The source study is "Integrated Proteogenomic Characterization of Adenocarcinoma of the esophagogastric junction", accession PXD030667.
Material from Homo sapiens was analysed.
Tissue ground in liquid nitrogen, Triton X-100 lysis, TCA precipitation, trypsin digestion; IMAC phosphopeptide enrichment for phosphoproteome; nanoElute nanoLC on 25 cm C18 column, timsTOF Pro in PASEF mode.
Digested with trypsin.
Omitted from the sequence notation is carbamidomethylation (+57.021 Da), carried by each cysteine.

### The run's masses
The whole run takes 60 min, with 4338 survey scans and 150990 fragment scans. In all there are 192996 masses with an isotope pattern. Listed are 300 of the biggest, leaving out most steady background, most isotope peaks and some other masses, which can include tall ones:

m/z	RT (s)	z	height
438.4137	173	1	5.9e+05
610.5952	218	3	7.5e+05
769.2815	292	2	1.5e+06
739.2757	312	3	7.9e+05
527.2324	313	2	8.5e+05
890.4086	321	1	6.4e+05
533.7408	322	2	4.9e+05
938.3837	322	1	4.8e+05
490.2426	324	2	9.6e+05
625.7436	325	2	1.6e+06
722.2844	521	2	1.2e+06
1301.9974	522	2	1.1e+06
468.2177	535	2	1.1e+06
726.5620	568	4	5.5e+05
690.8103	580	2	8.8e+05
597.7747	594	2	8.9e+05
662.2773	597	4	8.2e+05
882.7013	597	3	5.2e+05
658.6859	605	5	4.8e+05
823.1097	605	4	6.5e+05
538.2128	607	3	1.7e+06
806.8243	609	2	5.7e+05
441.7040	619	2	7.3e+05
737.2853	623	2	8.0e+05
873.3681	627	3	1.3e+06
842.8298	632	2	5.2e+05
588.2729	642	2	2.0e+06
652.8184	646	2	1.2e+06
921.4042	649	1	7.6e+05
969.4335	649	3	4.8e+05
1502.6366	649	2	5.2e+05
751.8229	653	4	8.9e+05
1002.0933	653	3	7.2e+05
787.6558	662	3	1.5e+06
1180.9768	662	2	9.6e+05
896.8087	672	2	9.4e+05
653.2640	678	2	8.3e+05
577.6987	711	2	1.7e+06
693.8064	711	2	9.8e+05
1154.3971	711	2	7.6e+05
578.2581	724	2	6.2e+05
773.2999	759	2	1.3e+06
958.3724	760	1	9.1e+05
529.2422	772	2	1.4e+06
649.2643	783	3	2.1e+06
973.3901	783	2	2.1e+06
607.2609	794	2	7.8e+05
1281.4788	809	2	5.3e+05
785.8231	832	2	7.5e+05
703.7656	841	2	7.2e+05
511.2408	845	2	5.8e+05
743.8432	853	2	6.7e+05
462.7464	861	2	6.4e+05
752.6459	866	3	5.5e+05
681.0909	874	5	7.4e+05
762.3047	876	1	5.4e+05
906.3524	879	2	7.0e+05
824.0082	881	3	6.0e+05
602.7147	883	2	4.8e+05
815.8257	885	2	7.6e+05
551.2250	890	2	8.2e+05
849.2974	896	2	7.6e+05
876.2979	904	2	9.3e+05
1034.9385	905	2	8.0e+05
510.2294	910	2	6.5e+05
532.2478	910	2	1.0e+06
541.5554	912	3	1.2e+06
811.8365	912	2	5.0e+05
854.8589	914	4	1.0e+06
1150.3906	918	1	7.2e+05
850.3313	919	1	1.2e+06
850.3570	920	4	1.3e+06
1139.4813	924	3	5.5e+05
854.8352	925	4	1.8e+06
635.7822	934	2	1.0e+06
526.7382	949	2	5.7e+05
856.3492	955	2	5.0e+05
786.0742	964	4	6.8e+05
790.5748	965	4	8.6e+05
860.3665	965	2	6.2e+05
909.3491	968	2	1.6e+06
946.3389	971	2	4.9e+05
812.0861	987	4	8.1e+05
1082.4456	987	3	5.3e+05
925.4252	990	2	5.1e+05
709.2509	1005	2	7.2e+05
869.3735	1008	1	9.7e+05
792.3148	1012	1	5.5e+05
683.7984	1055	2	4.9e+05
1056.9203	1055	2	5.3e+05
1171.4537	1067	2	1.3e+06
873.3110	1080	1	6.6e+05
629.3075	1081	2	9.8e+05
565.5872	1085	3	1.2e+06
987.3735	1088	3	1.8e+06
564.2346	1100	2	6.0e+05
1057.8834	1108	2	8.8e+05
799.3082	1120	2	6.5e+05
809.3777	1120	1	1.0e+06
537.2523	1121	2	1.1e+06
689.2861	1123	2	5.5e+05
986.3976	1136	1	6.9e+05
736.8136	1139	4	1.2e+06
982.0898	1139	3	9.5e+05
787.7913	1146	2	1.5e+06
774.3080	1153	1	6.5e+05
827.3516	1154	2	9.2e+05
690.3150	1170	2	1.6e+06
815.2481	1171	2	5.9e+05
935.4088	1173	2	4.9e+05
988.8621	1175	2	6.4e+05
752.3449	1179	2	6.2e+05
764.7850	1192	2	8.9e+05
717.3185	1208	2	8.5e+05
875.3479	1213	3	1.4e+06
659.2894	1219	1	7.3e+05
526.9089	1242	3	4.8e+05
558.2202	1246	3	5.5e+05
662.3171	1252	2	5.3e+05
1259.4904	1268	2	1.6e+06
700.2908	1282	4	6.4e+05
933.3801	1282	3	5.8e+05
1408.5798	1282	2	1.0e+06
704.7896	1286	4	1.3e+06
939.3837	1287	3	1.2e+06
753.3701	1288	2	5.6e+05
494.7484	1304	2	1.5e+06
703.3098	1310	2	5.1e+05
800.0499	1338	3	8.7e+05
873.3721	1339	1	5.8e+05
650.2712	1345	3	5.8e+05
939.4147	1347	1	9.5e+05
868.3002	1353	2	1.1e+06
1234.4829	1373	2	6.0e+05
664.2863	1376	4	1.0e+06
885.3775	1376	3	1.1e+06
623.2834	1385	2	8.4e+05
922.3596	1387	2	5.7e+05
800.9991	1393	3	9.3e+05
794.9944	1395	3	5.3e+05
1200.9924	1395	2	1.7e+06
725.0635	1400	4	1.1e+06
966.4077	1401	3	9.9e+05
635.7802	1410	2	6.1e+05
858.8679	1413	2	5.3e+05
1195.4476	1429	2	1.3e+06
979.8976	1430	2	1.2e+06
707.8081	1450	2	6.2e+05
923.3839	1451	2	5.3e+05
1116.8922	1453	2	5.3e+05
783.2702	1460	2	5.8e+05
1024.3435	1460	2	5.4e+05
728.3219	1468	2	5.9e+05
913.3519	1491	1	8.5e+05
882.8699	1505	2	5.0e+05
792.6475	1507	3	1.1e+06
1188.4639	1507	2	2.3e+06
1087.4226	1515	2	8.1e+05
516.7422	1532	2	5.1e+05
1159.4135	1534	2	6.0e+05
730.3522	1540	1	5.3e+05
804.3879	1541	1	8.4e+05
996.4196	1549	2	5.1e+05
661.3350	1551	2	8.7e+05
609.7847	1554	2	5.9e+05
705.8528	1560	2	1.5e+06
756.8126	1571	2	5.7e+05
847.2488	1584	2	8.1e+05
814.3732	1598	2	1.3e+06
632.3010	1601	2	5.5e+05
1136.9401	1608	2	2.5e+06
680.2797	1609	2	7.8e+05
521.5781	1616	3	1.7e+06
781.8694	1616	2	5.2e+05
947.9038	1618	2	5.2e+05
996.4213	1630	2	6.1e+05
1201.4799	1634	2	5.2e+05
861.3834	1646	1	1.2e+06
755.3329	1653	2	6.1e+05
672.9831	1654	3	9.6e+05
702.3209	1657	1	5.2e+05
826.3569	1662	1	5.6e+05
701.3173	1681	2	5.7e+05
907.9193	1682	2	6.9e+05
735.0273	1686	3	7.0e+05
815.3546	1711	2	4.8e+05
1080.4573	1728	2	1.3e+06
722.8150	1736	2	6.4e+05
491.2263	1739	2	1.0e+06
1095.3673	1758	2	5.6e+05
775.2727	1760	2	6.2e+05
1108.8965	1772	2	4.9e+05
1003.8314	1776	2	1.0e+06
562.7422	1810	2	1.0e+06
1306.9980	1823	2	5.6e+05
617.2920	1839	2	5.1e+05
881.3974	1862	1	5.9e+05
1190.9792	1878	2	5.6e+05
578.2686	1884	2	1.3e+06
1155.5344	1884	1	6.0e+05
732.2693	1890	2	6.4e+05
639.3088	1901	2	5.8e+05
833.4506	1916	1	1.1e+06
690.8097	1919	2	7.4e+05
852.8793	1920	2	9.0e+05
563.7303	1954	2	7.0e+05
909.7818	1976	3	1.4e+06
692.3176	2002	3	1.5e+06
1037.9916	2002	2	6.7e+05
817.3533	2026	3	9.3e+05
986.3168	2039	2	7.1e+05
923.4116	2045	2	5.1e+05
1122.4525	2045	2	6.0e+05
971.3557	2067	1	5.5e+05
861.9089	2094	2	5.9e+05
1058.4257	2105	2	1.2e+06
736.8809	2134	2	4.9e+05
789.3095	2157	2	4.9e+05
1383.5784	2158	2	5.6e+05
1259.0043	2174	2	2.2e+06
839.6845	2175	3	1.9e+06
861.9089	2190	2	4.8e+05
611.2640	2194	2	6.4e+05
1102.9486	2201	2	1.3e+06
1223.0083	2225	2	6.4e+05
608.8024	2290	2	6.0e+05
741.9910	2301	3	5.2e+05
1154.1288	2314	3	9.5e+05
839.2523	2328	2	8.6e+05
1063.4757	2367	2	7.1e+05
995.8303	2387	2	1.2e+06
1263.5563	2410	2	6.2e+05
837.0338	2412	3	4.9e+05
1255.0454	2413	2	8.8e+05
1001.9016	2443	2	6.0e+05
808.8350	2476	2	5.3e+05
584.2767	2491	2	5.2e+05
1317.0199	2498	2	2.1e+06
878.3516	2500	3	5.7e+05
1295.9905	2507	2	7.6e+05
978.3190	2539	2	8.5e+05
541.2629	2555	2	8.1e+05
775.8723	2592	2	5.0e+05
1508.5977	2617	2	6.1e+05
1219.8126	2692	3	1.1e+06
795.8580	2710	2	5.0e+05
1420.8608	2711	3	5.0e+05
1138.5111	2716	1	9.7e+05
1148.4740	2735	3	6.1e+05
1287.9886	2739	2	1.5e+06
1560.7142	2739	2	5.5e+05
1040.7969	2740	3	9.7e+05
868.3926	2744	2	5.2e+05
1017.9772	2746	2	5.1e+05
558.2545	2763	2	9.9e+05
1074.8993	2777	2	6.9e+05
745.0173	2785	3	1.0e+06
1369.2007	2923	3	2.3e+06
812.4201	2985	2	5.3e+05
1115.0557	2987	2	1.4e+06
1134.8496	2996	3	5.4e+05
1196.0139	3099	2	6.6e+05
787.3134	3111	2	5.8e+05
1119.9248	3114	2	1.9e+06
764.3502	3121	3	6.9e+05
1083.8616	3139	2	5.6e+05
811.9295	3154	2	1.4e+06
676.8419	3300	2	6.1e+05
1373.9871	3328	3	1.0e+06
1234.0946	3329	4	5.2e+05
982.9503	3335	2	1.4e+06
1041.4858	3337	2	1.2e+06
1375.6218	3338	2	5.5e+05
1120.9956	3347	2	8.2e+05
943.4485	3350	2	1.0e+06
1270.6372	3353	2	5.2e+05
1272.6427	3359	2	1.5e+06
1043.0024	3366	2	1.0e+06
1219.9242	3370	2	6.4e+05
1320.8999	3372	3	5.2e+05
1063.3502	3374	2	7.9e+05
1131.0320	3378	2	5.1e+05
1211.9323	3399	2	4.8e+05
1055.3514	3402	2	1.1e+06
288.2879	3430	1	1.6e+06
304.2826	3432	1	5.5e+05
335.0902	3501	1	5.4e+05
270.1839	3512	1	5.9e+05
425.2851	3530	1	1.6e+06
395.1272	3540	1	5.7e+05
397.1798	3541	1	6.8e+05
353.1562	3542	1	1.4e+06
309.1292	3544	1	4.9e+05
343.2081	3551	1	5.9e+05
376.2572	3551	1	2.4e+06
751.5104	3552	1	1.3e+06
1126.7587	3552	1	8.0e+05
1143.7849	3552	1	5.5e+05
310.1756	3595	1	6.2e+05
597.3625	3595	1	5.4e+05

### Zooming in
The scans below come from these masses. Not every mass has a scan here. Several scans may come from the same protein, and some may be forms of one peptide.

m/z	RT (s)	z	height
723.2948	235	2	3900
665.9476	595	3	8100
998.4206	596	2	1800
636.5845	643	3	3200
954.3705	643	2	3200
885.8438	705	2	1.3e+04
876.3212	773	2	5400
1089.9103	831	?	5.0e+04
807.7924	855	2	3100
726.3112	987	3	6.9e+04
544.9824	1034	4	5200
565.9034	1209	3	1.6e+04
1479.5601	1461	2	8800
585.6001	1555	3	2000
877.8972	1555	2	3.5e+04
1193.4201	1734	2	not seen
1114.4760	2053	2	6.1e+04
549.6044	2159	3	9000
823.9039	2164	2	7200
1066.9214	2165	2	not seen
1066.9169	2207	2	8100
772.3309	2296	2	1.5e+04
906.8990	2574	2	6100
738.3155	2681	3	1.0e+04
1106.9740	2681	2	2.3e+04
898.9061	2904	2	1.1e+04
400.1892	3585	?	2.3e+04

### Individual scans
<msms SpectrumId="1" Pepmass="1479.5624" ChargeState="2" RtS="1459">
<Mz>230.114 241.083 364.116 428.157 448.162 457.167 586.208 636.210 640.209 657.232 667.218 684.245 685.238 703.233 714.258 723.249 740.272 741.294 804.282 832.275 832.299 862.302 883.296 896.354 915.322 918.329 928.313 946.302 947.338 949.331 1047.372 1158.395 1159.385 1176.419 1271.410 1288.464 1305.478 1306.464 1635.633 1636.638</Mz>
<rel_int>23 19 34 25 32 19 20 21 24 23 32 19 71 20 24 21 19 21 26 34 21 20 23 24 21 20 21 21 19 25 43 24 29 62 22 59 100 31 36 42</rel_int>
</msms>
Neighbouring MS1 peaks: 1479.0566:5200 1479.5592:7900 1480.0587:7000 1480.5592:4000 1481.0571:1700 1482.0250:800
Sequence: no reliable match

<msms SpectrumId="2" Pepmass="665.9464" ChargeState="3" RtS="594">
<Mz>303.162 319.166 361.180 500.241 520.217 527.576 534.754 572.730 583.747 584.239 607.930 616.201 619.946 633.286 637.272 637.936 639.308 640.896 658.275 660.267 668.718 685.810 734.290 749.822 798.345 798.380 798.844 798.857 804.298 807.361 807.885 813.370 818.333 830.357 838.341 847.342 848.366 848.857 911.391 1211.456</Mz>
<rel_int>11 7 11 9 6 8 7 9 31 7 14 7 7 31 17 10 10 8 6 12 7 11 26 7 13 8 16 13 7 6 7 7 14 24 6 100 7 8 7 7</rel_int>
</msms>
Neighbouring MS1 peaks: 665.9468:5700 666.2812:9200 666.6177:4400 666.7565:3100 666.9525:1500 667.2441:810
Sequence: SSKPEGEAGRS(+79.97)PGEADEGR
Reliability: 90%
From: Signal-induced proliferation-associated 1-like protein 3 (SIPA1L3, O60292)
Annotated peaks: 361.180 (y3), 830.357 (y8), 734.290 (y14^2), 847.342 (y16^2), 911.391 (y17^2), 607.930 (y17^3), 303.162 (b3), 500.241 (b10^2), 583.747 (b11^2), 818.333 (b16^2), 658.275 (y6-H2O), 749.822 (y15-H3PO4^2), 798.345 (y16-H3PO4^2), 838.341 (y16-H2O^2), 534.754 (b11-H3PO4^2), 633.286 (precursor-H3PO4^3), 660.267 (precursor-NH3^3), 798.844 (y16-H3PO4^2 iso1)

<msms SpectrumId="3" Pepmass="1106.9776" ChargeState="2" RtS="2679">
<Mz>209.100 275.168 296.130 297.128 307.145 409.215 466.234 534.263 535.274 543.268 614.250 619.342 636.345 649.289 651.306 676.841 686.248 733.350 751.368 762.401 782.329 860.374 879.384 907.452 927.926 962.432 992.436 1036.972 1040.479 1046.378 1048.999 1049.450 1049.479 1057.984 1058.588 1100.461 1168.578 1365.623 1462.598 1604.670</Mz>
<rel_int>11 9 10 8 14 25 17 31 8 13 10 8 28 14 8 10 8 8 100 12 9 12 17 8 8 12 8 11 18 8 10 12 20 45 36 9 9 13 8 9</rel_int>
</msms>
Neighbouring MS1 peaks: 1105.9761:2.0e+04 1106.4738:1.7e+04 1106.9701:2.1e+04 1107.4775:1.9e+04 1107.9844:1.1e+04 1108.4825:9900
Sequence: AHSLGGLDPAFTS(+79.97)TEDLNCK
Reliability: 90%
From: Signal-induced proliferation-associated 1-like protein 3 (SIPA1L3, O60292)
Annotated peaks: 307.145 (y2), 534.263 (y4), 649.289 (y5), 879.384 (y7), 1046.378 (y8), 1462.598 (y12), 209.100 (b2), 296.130 (b3), 409.215 (b4), 466.234 (b5), 636.345 (b7), 751.368 (b8), 1049.450 (y9-H3PO4), 733.350 (b8-H2O), 1057.984 (precursor-H3PO4^2)

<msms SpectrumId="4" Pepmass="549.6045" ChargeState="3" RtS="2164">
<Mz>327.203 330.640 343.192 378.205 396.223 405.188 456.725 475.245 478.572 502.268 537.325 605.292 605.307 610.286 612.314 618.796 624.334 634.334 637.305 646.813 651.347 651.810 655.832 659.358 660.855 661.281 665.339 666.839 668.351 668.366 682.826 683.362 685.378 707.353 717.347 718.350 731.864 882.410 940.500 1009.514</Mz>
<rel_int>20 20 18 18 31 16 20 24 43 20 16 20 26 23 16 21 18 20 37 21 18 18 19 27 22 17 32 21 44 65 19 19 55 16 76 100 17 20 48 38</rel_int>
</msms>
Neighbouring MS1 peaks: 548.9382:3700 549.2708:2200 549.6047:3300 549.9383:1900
Sequence: NVPTKS(+79.97)PSAPINWR
Reliability: 85%
From: Mitogen-activated protein kinase kinase kinase 3 (MAP3K3, Q99759)
Annotated peaks: 475.245 (y3), 685.378 (y5), 343.192 (y5^2), 940.500 (y8), 717.347 (y12^2), 478.572 (y12^3), 668.351 (y5-NH3), 1009.514 (y9-H3PO4), 668.366 (y12-H3PO4^2), 327.203 (PTK internal), 396.223 (APIN internal)

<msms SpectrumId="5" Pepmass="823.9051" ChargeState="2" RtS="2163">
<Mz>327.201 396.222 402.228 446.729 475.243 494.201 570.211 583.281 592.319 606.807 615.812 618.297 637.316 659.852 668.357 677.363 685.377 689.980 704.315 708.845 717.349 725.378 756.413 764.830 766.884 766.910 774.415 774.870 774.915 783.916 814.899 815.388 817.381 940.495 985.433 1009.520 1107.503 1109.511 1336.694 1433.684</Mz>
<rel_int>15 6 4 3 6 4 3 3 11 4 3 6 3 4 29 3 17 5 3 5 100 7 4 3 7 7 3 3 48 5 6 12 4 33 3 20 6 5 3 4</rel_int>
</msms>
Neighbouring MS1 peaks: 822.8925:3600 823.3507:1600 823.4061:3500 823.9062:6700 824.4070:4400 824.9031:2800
The same neutral mass as scan 4, in a different charge state and at about the same time. Recurring here: scan 4's y3, y5, y8 and y12^2.
Sequence: NVPTKS(+79.97)PSAPINWR
Reliability: 99%
From: Mitogen-activated protein kinase kinase kinase 3 (MAP3K3, Q99759)
Annotated peaks: 475.243 (y3), 685.377 (y5), 756.413 (y6), 940.495 (y8), 1107.503 (y9), 618.297 (y10^2), 1433.684 (y12), 717.349 (y12^2), 766.884 (y13^2), 668.357 (y5-NH3), 1009.520 (y9-H3PO4), 708.845 (y12-NH3^2), 774.915 (precursor-H3PO4^2), 814.899 (precursor-H2O^2), 815.388 (precursor-NH3^2), 327.201 (PTK internal), 396.222 (APIN internal), 494.201 (PTKS(+79.97) internal)

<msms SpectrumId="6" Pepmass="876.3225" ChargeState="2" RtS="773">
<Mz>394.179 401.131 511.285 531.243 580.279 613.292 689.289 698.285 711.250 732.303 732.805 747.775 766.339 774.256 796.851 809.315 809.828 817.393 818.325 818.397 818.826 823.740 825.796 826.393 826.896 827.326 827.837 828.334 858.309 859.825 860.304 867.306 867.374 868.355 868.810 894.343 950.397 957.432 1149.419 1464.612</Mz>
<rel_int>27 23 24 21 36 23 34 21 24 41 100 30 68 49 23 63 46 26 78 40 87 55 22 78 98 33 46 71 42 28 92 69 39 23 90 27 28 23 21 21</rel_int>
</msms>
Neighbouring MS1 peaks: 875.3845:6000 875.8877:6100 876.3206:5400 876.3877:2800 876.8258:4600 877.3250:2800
Sequence: EEQTDT(+79.97)SDGESVTHH
Reliability: 50%
Lower-ranked matches: EEQTDTS(+79.97)DGESVTHH, probability 40%
From: Guanine nucleotide-binding protein-like 1 (GNL1, P36915)
Annotated peaks for the leading candidate: 394.179 (y3), 580.279 (y5), 766.339 (y7), 1149.419 (y10), 950.397 (y9-H2O), 698.285 (y13-H3PO4^2), 827.326 (precursor-H3PO4^2), 867.306 (precursor-H2O^2)

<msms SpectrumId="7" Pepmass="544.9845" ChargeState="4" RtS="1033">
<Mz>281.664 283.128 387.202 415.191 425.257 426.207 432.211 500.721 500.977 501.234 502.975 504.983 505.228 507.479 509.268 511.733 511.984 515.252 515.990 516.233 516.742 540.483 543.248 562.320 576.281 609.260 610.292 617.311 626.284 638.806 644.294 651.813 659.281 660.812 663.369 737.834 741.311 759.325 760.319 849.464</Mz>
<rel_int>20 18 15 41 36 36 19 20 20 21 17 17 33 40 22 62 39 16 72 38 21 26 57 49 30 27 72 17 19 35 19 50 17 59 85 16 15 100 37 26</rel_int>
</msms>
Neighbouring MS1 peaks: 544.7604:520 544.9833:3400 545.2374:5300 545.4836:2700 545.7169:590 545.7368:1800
Sequence: REEQTDTS(+79.97)DGESVTHHIR
Reliability: 50%
Lower-ranked matches: REEQTDTSDGES(+79.97)VTHHIR, probability 45%
From: Guanine nucleotide-binding protein-like 1 (GNL1, P36915)
Annotated peaks for the leading candidate: 425.257 (y3), 562.320 (y4), 281.664 (y4^2), 663.369 (y5), 849.464 (y7), 659.281 (y11^2), 415.191 (b3), 543.248 (b4), 644.294 (b5), 759.325 (b6), 509.268 (y9-H2O^2), 610.292 (y11-H3PO4^2), 660.812 (y12-H3PO4^2), 626.284 (b5-H2O), 741.311 (b6-H2O), 387.202 (a3), 515.252 (a4), 540.483 (precursor-H2O^4)

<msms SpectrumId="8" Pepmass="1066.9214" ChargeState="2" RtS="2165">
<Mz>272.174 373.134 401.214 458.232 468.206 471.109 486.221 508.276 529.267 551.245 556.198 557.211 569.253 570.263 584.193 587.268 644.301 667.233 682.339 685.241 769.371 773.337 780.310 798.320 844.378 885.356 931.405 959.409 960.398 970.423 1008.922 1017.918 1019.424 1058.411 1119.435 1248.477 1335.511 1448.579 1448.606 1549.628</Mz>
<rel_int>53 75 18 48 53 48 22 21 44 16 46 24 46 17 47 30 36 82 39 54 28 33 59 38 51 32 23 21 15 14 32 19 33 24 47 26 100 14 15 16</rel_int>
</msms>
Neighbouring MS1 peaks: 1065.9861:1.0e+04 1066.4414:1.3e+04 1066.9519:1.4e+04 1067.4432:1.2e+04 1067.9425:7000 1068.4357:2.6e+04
Sequence: SSS(+79.97)EITLSECDAEDAGEPR
Reliability: 50%
Lower-ranked matches: SS(+79.97)SEITLSECDAEDAGEPR, probability 40%; S(+79.97)SSEITLSECDAEDAGEPR, probability 5%
From: Signal-induced proliferation-associated 1-like protein 3 (SIPA1L3, O60292)
Annotated peaks for the leading candidate: 272.174 (y2), 401.214 (y3), 458.232 (y4), 529.267 (y5), 644.301 (y6), 773.337 (y7), 844.378 (y8), 959.409 (y9), 1119.435 (y10), 1248.477 (y11), 1335.511 (y12), 1448.606 (y13), 1549.628 (y14), 471.109 (b4), 584.193 (b5), 685.241 (b6), 798.320 (b7), 885.356 (b8), 373.134 (b4-H3PO4), 486.221 (b5-H3PO4), 587.268 (b6-H3PO4), 667.233 (b6-H2O), 780.310 (b7-H2O), 556.198 (a5), 1017.918 (precursor-H3PO4^2), 1058.411 (precursor-NH3^2)

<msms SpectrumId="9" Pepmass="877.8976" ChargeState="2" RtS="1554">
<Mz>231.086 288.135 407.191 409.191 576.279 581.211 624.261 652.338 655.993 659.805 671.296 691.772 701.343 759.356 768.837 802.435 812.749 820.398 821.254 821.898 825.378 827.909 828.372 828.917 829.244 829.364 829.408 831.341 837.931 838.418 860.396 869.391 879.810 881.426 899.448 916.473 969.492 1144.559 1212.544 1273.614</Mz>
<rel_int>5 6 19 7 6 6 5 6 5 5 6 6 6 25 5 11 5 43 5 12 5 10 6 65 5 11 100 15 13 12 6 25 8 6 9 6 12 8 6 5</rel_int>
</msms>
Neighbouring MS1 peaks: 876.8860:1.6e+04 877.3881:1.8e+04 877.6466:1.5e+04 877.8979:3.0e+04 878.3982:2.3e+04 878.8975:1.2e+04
Sequence: LRSADS(+79.97)ENALSVQER
Reliability: 40%
Lower-ranked matches: LRS(+79.97)ADSENALSVQER, probability 10%; LRSADSENALS(+79.97)VQER, probability 5%
From: Mitogen-activated protein kinase kinase kinase 3 (MAP3K3, Q99759), if the peptide is right
Annotated peaks for the leading candidate: 802.435 (y7), 916.473 (y8), 1212.544 (y10), 899.448 (y8-NH3), 828.917 (precursor-H3PO4^2), 869.391 (precursor-NH3^2)

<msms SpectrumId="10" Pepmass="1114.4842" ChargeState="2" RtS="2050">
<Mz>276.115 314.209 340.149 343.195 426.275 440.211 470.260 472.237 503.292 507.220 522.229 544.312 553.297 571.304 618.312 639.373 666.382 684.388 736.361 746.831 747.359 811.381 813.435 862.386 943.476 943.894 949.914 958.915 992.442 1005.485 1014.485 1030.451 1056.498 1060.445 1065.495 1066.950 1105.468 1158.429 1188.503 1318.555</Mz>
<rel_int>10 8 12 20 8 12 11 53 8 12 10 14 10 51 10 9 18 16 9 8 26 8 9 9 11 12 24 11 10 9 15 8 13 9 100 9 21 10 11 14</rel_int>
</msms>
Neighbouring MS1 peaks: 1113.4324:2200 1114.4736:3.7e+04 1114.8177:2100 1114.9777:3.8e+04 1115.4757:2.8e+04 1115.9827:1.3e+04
Sequence: TIQEVLEEQS(+79.97)EDEDREAK
Reliability: 99%
From: DNA ligase 1 (LIG1, P18858)
Annotated peaks: 503.292 (y4), 618.312 (y5), 747.359 (y6), 862.386 (y7), 1158.429 (y9), 343.195 (b3), 472.237 (b4), 571.304 (b5), 684.388 (b6), 813.435 (b7), 1060.445 (y9-H3PO4), 1188.503 (y10-H3PO4), 553.297 (b5-H2O), 666.382 (b6-H2O), 992.442 (b17-H3PO4^2), 1065.495 (precursor-H3PO4^2), 1105.468 (precursor-H2O^2), 470.260 (IQEV internal)

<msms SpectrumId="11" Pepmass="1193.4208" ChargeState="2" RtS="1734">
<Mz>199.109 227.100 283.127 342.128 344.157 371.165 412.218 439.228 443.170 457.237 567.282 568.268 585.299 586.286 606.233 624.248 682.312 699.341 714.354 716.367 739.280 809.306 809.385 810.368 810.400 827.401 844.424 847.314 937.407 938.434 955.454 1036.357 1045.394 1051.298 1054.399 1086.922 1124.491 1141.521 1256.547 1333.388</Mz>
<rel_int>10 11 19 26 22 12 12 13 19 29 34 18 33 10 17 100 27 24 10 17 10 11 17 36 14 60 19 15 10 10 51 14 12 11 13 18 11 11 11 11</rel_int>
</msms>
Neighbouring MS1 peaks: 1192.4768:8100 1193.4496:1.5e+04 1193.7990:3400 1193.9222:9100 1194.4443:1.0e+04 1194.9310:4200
Sequence: QSQIQNQQGEDS(+79.97)GS(+79.97)DPEDTY
Reliability: 99%
From: DNA ligase 1 (LIG1, P18858)
Annotated peaks: 283.127 (y2), 624.248 (y5), 739.280 (y6), 344.157 (b3), 457.237 (b4), 585.299 (b5), 699.341 (b6), 827.401 (b7), 955.454 (b8), 1141.521 (b10), 1256.547 (b11), 606.233 (y5-H2O), 1333.388 (y12-H3PO4), 439.228 (b4-H2O), 567.282 (b5-H2O), 568.268 (b5-NH3), 682.312 (b6-NH3), 809.385 (b7-H2O), 810.368 (b7-NH3), 938.434 (b8-NH3), 1124.491 (b10-NH3), 199.109 (PE-CO internal), 227.100 (PE internal), 342.128 (DPE internal), 371.165 (QNQ internal)

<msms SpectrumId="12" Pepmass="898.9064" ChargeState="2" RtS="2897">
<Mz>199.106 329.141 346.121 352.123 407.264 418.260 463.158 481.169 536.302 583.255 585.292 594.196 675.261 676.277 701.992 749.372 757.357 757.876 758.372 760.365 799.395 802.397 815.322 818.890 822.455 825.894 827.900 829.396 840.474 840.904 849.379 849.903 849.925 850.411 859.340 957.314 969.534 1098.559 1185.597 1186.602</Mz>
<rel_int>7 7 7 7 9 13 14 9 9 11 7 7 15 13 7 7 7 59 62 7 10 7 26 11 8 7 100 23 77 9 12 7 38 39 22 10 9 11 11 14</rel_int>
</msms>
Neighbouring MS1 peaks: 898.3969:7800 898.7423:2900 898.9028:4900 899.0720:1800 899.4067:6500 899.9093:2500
Sequence: TT(+79.97)PTMSEEPPLDLTGK
Reliability: 80%
Lower-ranked matches: T(+79.97)TPTMSEEPPLDLTGK, probability 20%
From: Signal-induced proliferation-associated 1-like protein 3 (SIPA1L3, O60292)
Annotated peaks for the leading candidate: 418.260 (y4), 840.474 (y8), 969.534 (y9), 1098.559 (y10), 1185.597 (y11), 757.876 (y14^2), 481.169 (b4), 957.314 (b8), 822.455 (y8-H2O), 749.372 (y14-NH3^2), 799.395 (y15-H3PO4^2), 463.158 (b4-H2O), 594.196 (b5-H2O), 859.340 (b8-H3PO4), 352.123 (a3), 849.925 (precursor-H3PO4^2), 199.106 (PT internal), 346.121 (SEE internal), 536.302 (PPLDL internal), 675.261 (PTMSEE internal), 758.372 (y14^2 iso1), 1186.602 (y11 iso1)

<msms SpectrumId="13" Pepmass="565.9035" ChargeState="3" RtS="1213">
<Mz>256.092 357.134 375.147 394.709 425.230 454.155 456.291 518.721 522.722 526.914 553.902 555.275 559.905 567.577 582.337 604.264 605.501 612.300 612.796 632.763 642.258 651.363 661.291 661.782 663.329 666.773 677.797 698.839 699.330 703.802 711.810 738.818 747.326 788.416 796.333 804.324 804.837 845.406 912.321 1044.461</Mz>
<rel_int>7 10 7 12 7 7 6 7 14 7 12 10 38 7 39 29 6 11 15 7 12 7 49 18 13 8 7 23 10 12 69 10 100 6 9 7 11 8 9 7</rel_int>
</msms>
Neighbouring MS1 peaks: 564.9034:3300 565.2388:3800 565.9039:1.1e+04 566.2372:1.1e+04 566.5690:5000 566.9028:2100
Sequence: SDATNYASHS(+79.97)PPVNR
Reliability: 99%
From: AMSH-like protease (STAMBPL1, Q96FJ0)
Annotated peaks: 582.337 (y5), 1044.461 (y9), 604.264 (y10^2), 661.291 (y11^2), 711.810 (y12^2), 747.326 (y13^2), 804.837 (y14^2), 375.147 (b4), 651.363 (y6-H3PO4), 788.416 (y7-H3PO4), 394.709 (y7-H3PO4^2), 555.275 (y10-H3PO4^2), 612.300 (y11-H3PO4^2), 738.818 (y13-NH3^2), 796.333 (y14-NH3^2), 256.092 (b3-H2O), 357.134 (b4-H2O), 559.905 (precursor-H2O^3), 612.796 (y11-H3PO4^2 iso1)

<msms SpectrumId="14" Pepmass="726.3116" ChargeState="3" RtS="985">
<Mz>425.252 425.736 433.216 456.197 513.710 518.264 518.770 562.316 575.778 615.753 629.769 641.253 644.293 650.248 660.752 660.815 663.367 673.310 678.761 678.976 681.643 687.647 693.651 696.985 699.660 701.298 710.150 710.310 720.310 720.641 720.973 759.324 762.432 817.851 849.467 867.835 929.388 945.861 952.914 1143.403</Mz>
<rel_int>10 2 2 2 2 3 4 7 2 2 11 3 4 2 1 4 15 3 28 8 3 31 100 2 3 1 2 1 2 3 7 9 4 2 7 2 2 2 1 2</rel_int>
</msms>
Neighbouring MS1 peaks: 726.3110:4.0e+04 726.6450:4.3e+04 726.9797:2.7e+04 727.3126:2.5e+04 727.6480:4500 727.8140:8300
Sequence: REEQTDTS(+79.97)DGESVTHHIR
Reliability: 70%
Lower-ranked matches: REEQTDT(+79.97)SDGESVTHHIR, probability 25%
From: Guanine nucleotide-binding protein-like 1 (GNL1, P36915)
Annotated peaks for the leading candidate: 425.252 (y3), 562.316 (y4), 663.367 (y5), 762.432 (y6), 849.467 (y7), 518.264 (y9^2), 575.778 (y10^2), 817.851 (y14^2), 644.293 (b5), 759.324 (b6), 660.815 (y12-H3PO4^2), 701.298 (y12-NH3^2), 929.388 (b8-H3PO4), 615.753 (b11-H3PO4^2), 867.835 (b15-H2O^2), 952.914 (b17-H3PO4^2), 693.651 (precursor-H3PO4^3), 720.310 (precursor-H2O^3), 720.641 (precursor-NH3^3), 518.770 (y9^2 iso1), 720.973 (precursor-NH3^3 iso1)

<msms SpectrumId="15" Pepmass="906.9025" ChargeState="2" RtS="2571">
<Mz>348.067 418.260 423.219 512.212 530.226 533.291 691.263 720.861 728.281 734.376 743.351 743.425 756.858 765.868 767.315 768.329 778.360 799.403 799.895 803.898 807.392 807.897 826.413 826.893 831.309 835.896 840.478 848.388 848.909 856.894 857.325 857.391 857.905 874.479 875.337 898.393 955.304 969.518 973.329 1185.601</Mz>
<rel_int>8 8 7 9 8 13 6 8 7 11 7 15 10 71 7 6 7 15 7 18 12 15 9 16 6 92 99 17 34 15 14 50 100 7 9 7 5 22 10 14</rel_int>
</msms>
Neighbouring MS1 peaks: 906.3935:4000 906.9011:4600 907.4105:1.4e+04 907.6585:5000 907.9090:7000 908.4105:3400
Sequence: TT(+79.97)PTM(+15.99)SEEPPLDLTGK
Reliability: 85%
Lower-ranked matches: TTPT(+79.97)M(+15.99)SEEPPLDLTGK, probability 5%
From: Signal-induced proliferation-associated 1-like protein 3 (SIPA1L3, O60292)
Annotated peaks for the leading candidate: 418.260 (y4), 533.291 (y5), 743.425 (y7), 840.478 (y8), 969.518 (y9), 1185.601 (y11), 765.868 (y14^2), 973.329 (b8), 756.858 (y14-H2O^2), 807.392 (y15-H3PO4^2), 530.226 (b5-H3PO4), 875.337 (b8-H3PO4), 955.304 (b8-H2O), 857.905 (precursor-H3PO4^2), 898.393 (precursor-NH3^2), 423.219 (PPLD internal), 807.897 (y15-H3PO4^2 iso1)

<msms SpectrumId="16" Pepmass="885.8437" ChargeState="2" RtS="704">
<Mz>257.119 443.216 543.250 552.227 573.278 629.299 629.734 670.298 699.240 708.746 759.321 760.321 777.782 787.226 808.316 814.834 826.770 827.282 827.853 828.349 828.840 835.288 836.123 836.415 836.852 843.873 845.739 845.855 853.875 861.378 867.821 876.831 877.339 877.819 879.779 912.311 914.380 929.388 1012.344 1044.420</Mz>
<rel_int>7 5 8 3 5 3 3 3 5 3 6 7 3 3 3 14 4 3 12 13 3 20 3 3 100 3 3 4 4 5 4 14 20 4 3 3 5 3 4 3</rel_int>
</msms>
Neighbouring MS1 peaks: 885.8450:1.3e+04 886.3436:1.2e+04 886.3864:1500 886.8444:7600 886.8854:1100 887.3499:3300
Sequence: REEQTDTS(+79.97)DGESVTH
Reliability: 70%
Lower-ranked matches: REEQTDT(+79.97)SDGESVTH, probability 25%
From: Guanine nucleotide-binding protein-like 1 (GNL1, P36915)
Annotated peaks for the leading candidate: 257.119 (y2), 443.216 (y4), 629.299 (y6), 1012.344 (y9), 543.250 (b4), 759.321 (b6), 808.316 (b14^2), 914.380 (y9-H3PO4), 929.388 (b8-H3PO4), 1044.420 (b9-H3PO4), 699.240 (b12-H2O^2), 836.852 (precursor-H3PO4^2), 876.831 (precursor-H2O^2), 877.339 (precursor-NH3^2)

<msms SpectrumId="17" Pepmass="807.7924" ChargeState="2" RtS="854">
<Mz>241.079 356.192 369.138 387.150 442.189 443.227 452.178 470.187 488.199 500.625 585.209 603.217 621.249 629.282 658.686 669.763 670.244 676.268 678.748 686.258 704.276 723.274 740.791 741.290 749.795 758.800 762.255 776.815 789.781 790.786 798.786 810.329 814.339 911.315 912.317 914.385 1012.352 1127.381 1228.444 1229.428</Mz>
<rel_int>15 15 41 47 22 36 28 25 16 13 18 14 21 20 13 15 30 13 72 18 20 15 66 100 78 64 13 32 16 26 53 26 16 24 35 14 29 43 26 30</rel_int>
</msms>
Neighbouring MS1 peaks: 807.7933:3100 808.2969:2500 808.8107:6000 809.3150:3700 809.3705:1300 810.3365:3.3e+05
Sequence: EEQTDTS(+79.97)DGESVTH
Reliability: 98%
From: Guanine nucleotide-binding protein-like 1 (GNL1, P36915)
Annotated peaks: 356.192 (y3), 443.227 (y4), 629.282 (y6), 911.315 (y8), 1012.352 (y9), 1127.381 (y10), 1228.444 (y11), 678.748 (y12^2), 387.150 (b3), 488.199 (b4), 603.217 (b5), 704.276 (b6), 914.385 (y9-H3PO4), 670.244 (y12-NH3^2), 241.079 (b2-H2O), 369.138 (b3-H2O), 470.187 (b4-H2O), 585.209 (b5-H2O), 686.258 (b6-H2O), 758.800 (precursor-H3PO4^2), 798.786 (precursor-H2O^2)

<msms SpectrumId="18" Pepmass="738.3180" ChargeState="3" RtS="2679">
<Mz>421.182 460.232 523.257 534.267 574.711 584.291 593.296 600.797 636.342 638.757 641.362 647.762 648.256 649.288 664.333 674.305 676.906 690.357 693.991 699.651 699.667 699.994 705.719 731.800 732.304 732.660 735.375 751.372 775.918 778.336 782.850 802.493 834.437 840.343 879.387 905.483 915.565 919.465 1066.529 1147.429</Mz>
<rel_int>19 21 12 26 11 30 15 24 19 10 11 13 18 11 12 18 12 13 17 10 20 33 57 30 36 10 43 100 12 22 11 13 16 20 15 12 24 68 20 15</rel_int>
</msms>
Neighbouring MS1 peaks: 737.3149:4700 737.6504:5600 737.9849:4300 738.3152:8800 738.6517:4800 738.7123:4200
Same neutral mass as scan 3, at another charge and at about the same time. The peaks in common include scan 3's b7, b8, y4, y5 and y7.
Sequence: AHSLGGLDPAFTS(+79.97)TEDLNCK
Reliability: 90%
Lower-ranked matches: AHSLGGLDPAFT(+79.97)STEDLNCK, probability 5%
From: Signal-induced proliferation-associated 1-like protein 3 (SIPA1L3, O60292)
Annotated peaks for the leading candidate: 421.182 (y3), 534.267 (y4), 649.288 (y5), 778.336 (y6), 879.387 (y7), 1147.429 (y9), 647.762 (y10^2), 731.800 (y12^2), 523.257 (b6), 636.342 (b7), 751.372 (b8), 919.465 (b10), 460.232 (b10^2), 1066.529 (b11), 584.291 (b12^2), 782.850 (b15^2), 840.343 (b16^2), 638.757 (y10-H2O^2), 732.660 (precursor-NH3^3), 732.304 (y12^2 iso1)

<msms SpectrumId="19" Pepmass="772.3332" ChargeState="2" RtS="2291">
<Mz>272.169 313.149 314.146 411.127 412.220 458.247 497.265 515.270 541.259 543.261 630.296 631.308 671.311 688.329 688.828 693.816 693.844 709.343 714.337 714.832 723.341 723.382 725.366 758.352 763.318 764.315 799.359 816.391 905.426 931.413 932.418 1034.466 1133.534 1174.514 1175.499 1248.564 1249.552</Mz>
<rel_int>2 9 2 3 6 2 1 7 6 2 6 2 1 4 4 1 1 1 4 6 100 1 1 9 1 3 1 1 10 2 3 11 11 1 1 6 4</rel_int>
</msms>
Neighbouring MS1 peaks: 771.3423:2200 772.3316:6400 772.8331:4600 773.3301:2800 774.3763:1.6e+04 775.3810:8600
Sequence: S(+79.97)KDVEFQDGWPR
Reliability: 99%
From: Signal-induced proliferation-associated 1-like protein 3 (SIPA1L3, O60292)
Annotated peaks: 272.169 (y2), 458.247 (y3), 515.270 (y4), 630.296 (y5), 758.352 (y6), 905.426 (y7), 1034.466 (y8), 1133.534 (y9), 1248.564 (y10), 688.828 (y11^2), 411.127 (b3), 313.149 (b3-H3PO4), 412.220 (b4-H3PO4), 541.259 (b5-H3PO4), 688.329 (b6-H3PO4), 816.391 (b7-H3PO4), 931.413 (b8-H3PO4), 1174.514 (b10-H3PO4), 723.341 (precursor-H3PO4^2), 763.318 (precursor-H2O^2)

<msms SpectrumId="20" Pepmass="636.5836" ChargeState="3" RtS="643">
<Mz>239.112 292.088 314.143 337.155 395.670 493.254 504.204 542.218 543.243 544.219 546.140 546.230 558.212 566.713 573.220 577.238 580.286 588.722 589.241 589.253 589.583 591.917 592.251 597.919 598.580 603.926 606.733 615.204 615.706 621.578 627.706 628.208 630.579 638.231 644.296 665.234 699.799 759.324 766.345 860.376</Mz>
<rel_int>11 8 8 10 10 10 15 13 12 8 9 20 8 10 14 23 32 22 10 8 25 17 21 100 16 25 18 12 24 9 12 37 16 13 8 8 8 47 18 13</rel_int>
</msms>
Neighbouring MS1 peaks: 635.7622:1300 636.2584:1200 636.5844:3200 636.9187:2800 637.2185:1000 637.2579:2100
Sequence: REEQTDTS(+79.97)DGESVTHH
Reliability: 85%
From: Guanine nucleotide-binding protein-like 1 (GNL1, P36915)
Annotated peaks: 493.254 (y4), 580.286 (y5), 766.345 (y7), 543.243 (b4), 644.296 (b5), 759.324 (b6), 860.376 (b7), 314.143 (b5-NH3^2), 603.926 (precursor-H3PO4^3), 630.579 (precursor-H2O^3)

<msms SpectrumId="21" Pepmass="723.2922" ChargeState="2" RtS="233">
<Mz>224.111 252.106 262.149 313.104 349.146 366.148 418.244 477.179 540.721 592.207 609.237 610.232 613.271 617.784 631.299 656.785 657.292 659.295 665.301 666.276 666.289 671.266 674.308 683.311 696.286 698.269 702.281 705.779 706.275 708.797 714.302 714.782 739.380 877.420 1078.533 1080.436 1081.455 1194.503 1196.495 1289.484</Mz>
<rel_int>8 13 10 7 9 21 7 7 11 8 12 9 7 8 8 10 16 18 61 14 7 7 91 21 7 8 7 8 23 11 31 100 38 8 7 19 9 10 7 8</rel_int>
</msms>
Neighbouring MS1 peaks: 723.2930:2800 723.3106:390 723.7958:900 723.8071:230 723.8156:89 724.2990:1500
Sequence: NHNSSS(+79.97)PHSGVSR
Reliability: 85%
Lower-ranked matches: NHNSS(+79.97)SPHSGVSR, probability 5%; NHNS(+79.97)SSPHSGVSR, probability 5%
From: Mitogen-activated protein kinase kinase kinase 3 (MAP3K3, Q99759)
Annotated peaks for the leading candidate: 262.149 (y2), 418.244 (y4), 739.380 (y7), 1080.436 (y10), 540.721 (y10^2), 1194.503 (y11), 666.276 (y12^2), 252.106 (b2), 366.148 (b3), 609.237 (b6-H3PO4), 706.275 (b7-H3PO4), 224.111 (a2), 674.308 (precursor-H3PO4^2), 714.302 (precursor-H2O^2), 714.782 (precursor-NH3^2)

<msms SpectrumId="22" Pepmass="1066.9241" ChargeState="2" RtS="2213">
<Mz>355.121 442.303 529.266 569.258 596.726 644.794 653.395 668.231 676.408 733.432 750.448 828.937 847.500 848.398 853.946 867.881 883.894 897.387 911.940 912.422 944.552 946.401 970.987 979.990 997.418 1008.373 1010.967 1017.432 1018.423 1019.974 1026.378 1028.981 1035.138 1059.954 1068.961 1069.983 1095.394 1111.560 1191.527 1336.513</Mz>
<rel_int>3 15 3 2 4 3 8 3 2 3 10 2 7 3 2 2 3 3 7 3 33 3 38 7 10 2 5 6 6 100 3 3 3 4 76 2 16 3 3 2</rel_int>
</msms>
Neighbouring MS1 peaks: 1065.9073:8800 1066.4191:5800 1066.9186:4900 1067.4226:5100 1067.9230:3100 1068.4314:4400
Sequence: SSSEITLS(+79.97)ECDAEDAGEPR
Reliability: 35%
Lower-ranked matches: SSSEIT(+79.97)LSECDAEDAGEPR, probability 10%; S(+79.97)SSEITLSECDAEDAGEPR, probability 10%
From: Signal-induced proliferation-associated 1-like protein 3 (SIPA1L3, O60292), if the peptide is right
Annotated peaks for the leading candidate: 529.266 (y5)

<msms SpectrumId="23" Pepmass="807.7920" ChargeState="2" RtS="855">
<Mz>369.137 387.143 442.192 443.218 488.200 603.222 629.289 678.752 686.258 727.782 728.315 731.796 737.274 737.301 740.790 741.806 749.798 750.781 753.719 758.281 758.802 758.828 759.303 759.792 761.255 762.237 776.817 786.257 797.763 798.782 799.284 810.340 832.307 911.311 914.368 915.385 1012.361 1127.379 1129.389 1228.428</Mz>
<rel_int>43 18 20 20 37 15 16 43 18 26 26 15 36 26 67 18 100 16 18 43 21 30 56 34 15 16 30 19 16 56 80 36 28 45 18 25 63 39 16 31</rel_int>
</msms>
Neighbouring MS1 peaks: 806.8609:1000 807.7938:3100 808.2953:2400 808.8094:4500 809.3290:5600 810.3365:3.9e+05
Same precursor as scan 17 and at about the same time. Shared peaks include scan 17's b5, y4, y6, y8, y9, y10, y11 and y12^2.
Sequence: EEQTDTS(+79.97)DGESVTH
Reliability: 95%
From: Guanine nucleotide-binding protein-like 1 (GNL1, P36915)
Annotated peaks: 443.218 (y4), 629.289 (y6), 911.311 (y8), 1012.361 (y9), 1127.379 (y10), 1228.428 (y11), 678.752 (y12^2), 387.143 (b3), 488.200 (b4), 603.222 (b5), 914.368 (y9-H3PO4), 369.137 (b3-H2O), 686.258 (b6-H2O), 758.802 (precursor-H3PO4^2), 798.782 (precursor-H2O^2), 799.284 (precursor-NH3^2)

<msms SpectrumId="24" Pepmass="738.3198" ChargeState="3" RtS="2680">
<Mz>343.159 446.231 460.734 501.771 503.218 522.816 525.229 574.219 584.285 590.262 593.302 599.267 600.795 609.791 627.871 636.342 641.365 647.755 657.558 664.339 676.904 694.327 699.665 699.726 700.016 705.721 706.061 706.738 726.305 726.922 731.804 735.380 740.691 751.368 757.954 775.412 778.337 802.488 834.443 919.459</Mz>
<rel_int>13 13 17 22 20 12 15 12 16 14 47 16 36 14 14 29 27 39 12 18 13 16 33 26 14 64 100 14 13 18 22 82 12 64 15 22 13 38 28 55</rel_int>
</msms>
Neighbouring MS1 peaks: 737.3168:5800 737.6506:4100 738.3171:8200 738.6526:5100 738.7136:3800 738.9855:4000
The same precursor as scan 18 and at about the same time. Shared peaks include scan 18's b7, b8, b10, b12^2, y6, y10^2 and y12^2.
Sequence: AHSLGGLDPAFTS(+79.97)TEDLNCK
Reliability: 60%
Lower-ranked matches: AHSLGGLDPAFTST(+79.97)EDLNCK, probability 20%; AHSLGGLDPAFT(+79.97)STEDLNCK, probability 10%
From: Signal-induced proliferation-associated 1-like protein 3 (SIPA1L3, O60292)
Annotated peaks for the leading candidate: 778.337 (y6), 574.219 (y9^2), 647.755 (y10^2), 731.804 (y12^2), 636.342 (b7), 751.368 (b8), 919.459 (b10), 584.285 (b12^2), 525.229 (y9-H3PO4^2), 343.159 (DLN internal)

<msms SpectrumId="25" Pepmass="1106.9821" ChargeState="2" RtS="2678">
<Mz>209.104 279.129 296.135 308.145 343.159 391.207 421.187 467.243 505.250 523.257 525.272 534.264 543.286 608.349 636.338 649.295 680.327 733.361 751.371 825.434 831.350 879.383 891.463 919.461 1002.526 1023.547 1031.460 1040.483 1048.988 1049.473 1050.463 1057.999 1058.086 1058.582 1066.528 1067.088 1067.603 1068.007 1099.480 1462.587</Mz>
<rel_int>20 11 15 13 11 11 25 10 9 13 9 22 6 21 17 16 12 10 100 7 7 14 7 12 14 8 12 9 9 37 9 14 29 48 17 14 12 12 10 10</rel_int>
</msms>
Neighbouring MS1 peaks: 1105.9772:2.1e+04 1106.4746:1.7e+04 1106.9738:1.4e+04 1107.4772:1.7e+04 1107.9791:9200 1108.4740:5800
Same precursor as scan 3 and at about the same time. The peaks in common include that scan's b2, b3, b7, b8, y4, y5, y7 and y12.
Sequence: AHSLGGLDPAFTS(+79.97)TEDLNCK
Reliability: 85%
Lower-ranked matches: AHSLGGLDPAFT(+79.97)STEDLNCK, probability 10%
From: Signal-induced proliferation-associated 1-like protein 3 (SIPA1L3, O60292)
Annotated peaks for the leading candidate: 421.187 (y3), 534.264 (y4), 649.295 (y5), 879.383 (y7), 1462.587 (y12), 209.104 (b2), 296.135 (b3), 523.257 (b6), 636.338 (b7), 751.371 (b8), 919.461 (b10), 1066.528 (b11), 391.207 (b4-H2O), 505.250 (b6-H2O), 733.361 (b8-H2O), 831.350 (b16-H2O^2), 608.349 (a7), 891.463 (a10), 1057.999 (precursor-H3PO4^2), 343.159 (DLN internal)

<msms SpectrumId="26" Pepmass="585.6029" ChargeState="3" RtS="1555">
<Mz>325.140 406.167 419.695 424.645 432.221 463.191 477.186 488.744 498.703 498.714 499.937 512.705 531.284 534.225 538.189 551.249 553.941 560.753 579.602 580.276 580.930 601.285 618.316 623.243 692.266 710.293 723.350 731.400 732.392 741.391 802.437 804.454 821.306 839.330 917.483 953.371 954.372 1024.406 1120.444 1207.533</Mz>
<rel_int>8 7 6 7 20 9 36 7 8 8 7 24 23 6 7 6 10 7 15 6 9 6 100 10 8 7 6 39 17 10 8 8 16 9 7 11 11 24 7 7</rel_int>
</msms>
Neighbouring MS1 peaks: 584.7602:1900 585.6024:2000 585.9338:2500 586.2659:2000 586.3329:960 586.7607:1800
Sequence: LRS(+79.97)ADSENALSVQER
Reliability: 90%
Lower-ranked matches: LRSADS(+79.97)ENALSVQER, probability 5%
From: Mitogen-activated protein kinase kinase kinase 3 (MAP3K3, Q99759)
Annotated peaks for the leading candidate: 432.221 (y3), 531.284 (y4), 618.316 (y5), 731.400 (y6), 802.437 (y7), 623.243 (b5), 710.293 (b6), 839.330 (b7), 953.371 (b8), 477.186 (b8^2), 1024.406 (b9), 512.705 (b9^2), 601.285 (y5-NH3), 692.266 (b6-H2O), 821.306 (b7-H2O), 1120.444 (b10-NH3), 579.602 (precursor-H2O^3), 954.372 (b8 iso1)

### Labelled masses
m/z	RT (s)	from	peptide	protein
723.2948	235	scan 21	NHNSSS(+79.97)PHSGVSR (site uncertain)	MAP3K3
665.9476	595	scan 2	SSKPEGEAGRS(+79.97)PGEADEGR	SIPA1L3
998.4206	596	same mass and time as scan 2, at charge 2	SSKPEGEAGRS(+79.97)PGEADEGR	SIPA1L3
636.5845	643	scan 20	REEQTDTS(+79.97)DGESVTHH	GNL1
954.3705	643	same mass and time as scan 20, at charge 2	REEQTDTS(+79.97)DGESVTHH	GNL1
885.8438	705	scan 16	REEQTDTS(+79.97)DGESVTH (site uncertain)	GNL1
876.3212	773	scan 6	EEQTDT(+79.97)SDGESVTHH (site uncertain)	GNL1
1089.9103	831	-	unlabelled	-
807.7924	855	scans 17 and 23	EEQTDTS(+79.97)DGESVTH	GNL1
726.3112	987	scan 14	REEQTDTS(+79.97)DGESVTHHIR (site uncertain)	GNL1
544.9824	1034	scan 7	REEQTDTS(+79.97)DGESVTHHIR (site uncertain)	GNL1
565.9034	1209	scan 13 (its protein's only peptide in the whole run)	SDATNYASHS(+79.97)PPVNR	STAMBPL1 (rests on one peptide)
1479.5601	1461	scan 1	unlabelled	-
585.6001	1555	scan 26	LRS(+79.97)ADSENALSVQER (site uncertain)	MAP3K3
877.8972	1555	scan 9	LRSADS(+79.97)ENALSVQER (only a guess)	MAP3K3, if the peptide is right
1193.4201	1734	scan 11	QSQIQNQQGEDS(+79.97)GS(+79.97)DPEDTY	LIG1
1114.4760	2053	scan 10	TIQEVLEEQS(+79.97)EDEDREAK	LIG1
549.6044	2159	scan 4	NVPTKS(+79.97)PSAPINWR	MAP3K3
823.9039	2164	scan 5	NVPTKS(+79.97)PSAPINWR	MAP3K3
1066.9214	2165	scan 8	SSS(+79.97)EITLSECDAEDAGEPR (site uncertain)	SIPA1L3
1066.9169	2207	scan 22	SSSEITLS(+79.97)ECDAEDAGEPR (only a guess)	SIPA1L3, if the peptide is right
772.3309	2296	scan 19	S(+79.97)KDVEFQDGWPR	SIPA1L3
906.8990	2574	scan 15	TT(+79.97)PTM(+15.99)SEEPPLDLTGK (site uncertain)	SIPA1L3
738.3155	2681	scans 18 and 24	AHSLGGLDPAFTS(+79.97)TEDLNCK (site uncertain)	SIPA1L3
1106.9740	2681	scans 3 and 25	AHSLGGLDPAFTS(+79.97)TEDLNCK	SIPA1L3
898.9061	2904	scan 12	TT(+79.97)PTMSEEPPLDLTGK (site uncertain)	SIPA1L3
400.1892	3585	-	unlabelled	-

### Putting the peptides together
- Scans 2, 3, 8, 12, 15, 18, 19, 24 and 25: 5 peptides of Signal-induced proliferation-associated 1-like protein 3 (SIPA1L3, O60292). These scans cover residues 146-157, 170-188, 307-325, 389-408 and 1702-1717 of its 1781 residues. Scan 22 may belong here too.
- Scans 4, 5, 21 and 26: 3 peptides of Mitogen-activated protein kinase kinase kinase 3 (MAP3K3, Q99759). These scans cover residues 126-138 and 335-363 of its 626 residues. Scan 9 may belong here too.
- Scans 6, 7, 14, 16, 17, 20 and 23: 5 peptides of Guanine nucleotide-binding protein-like 1 (GNL1, P36915). These scans cover residues 44-61 of its 607 residues.
- Scans 10 and 11: 2 peptides of DNA ligase 1 (LIG1, P18858). These scans cover residues 132-149 and 900-919 of its 919 residues.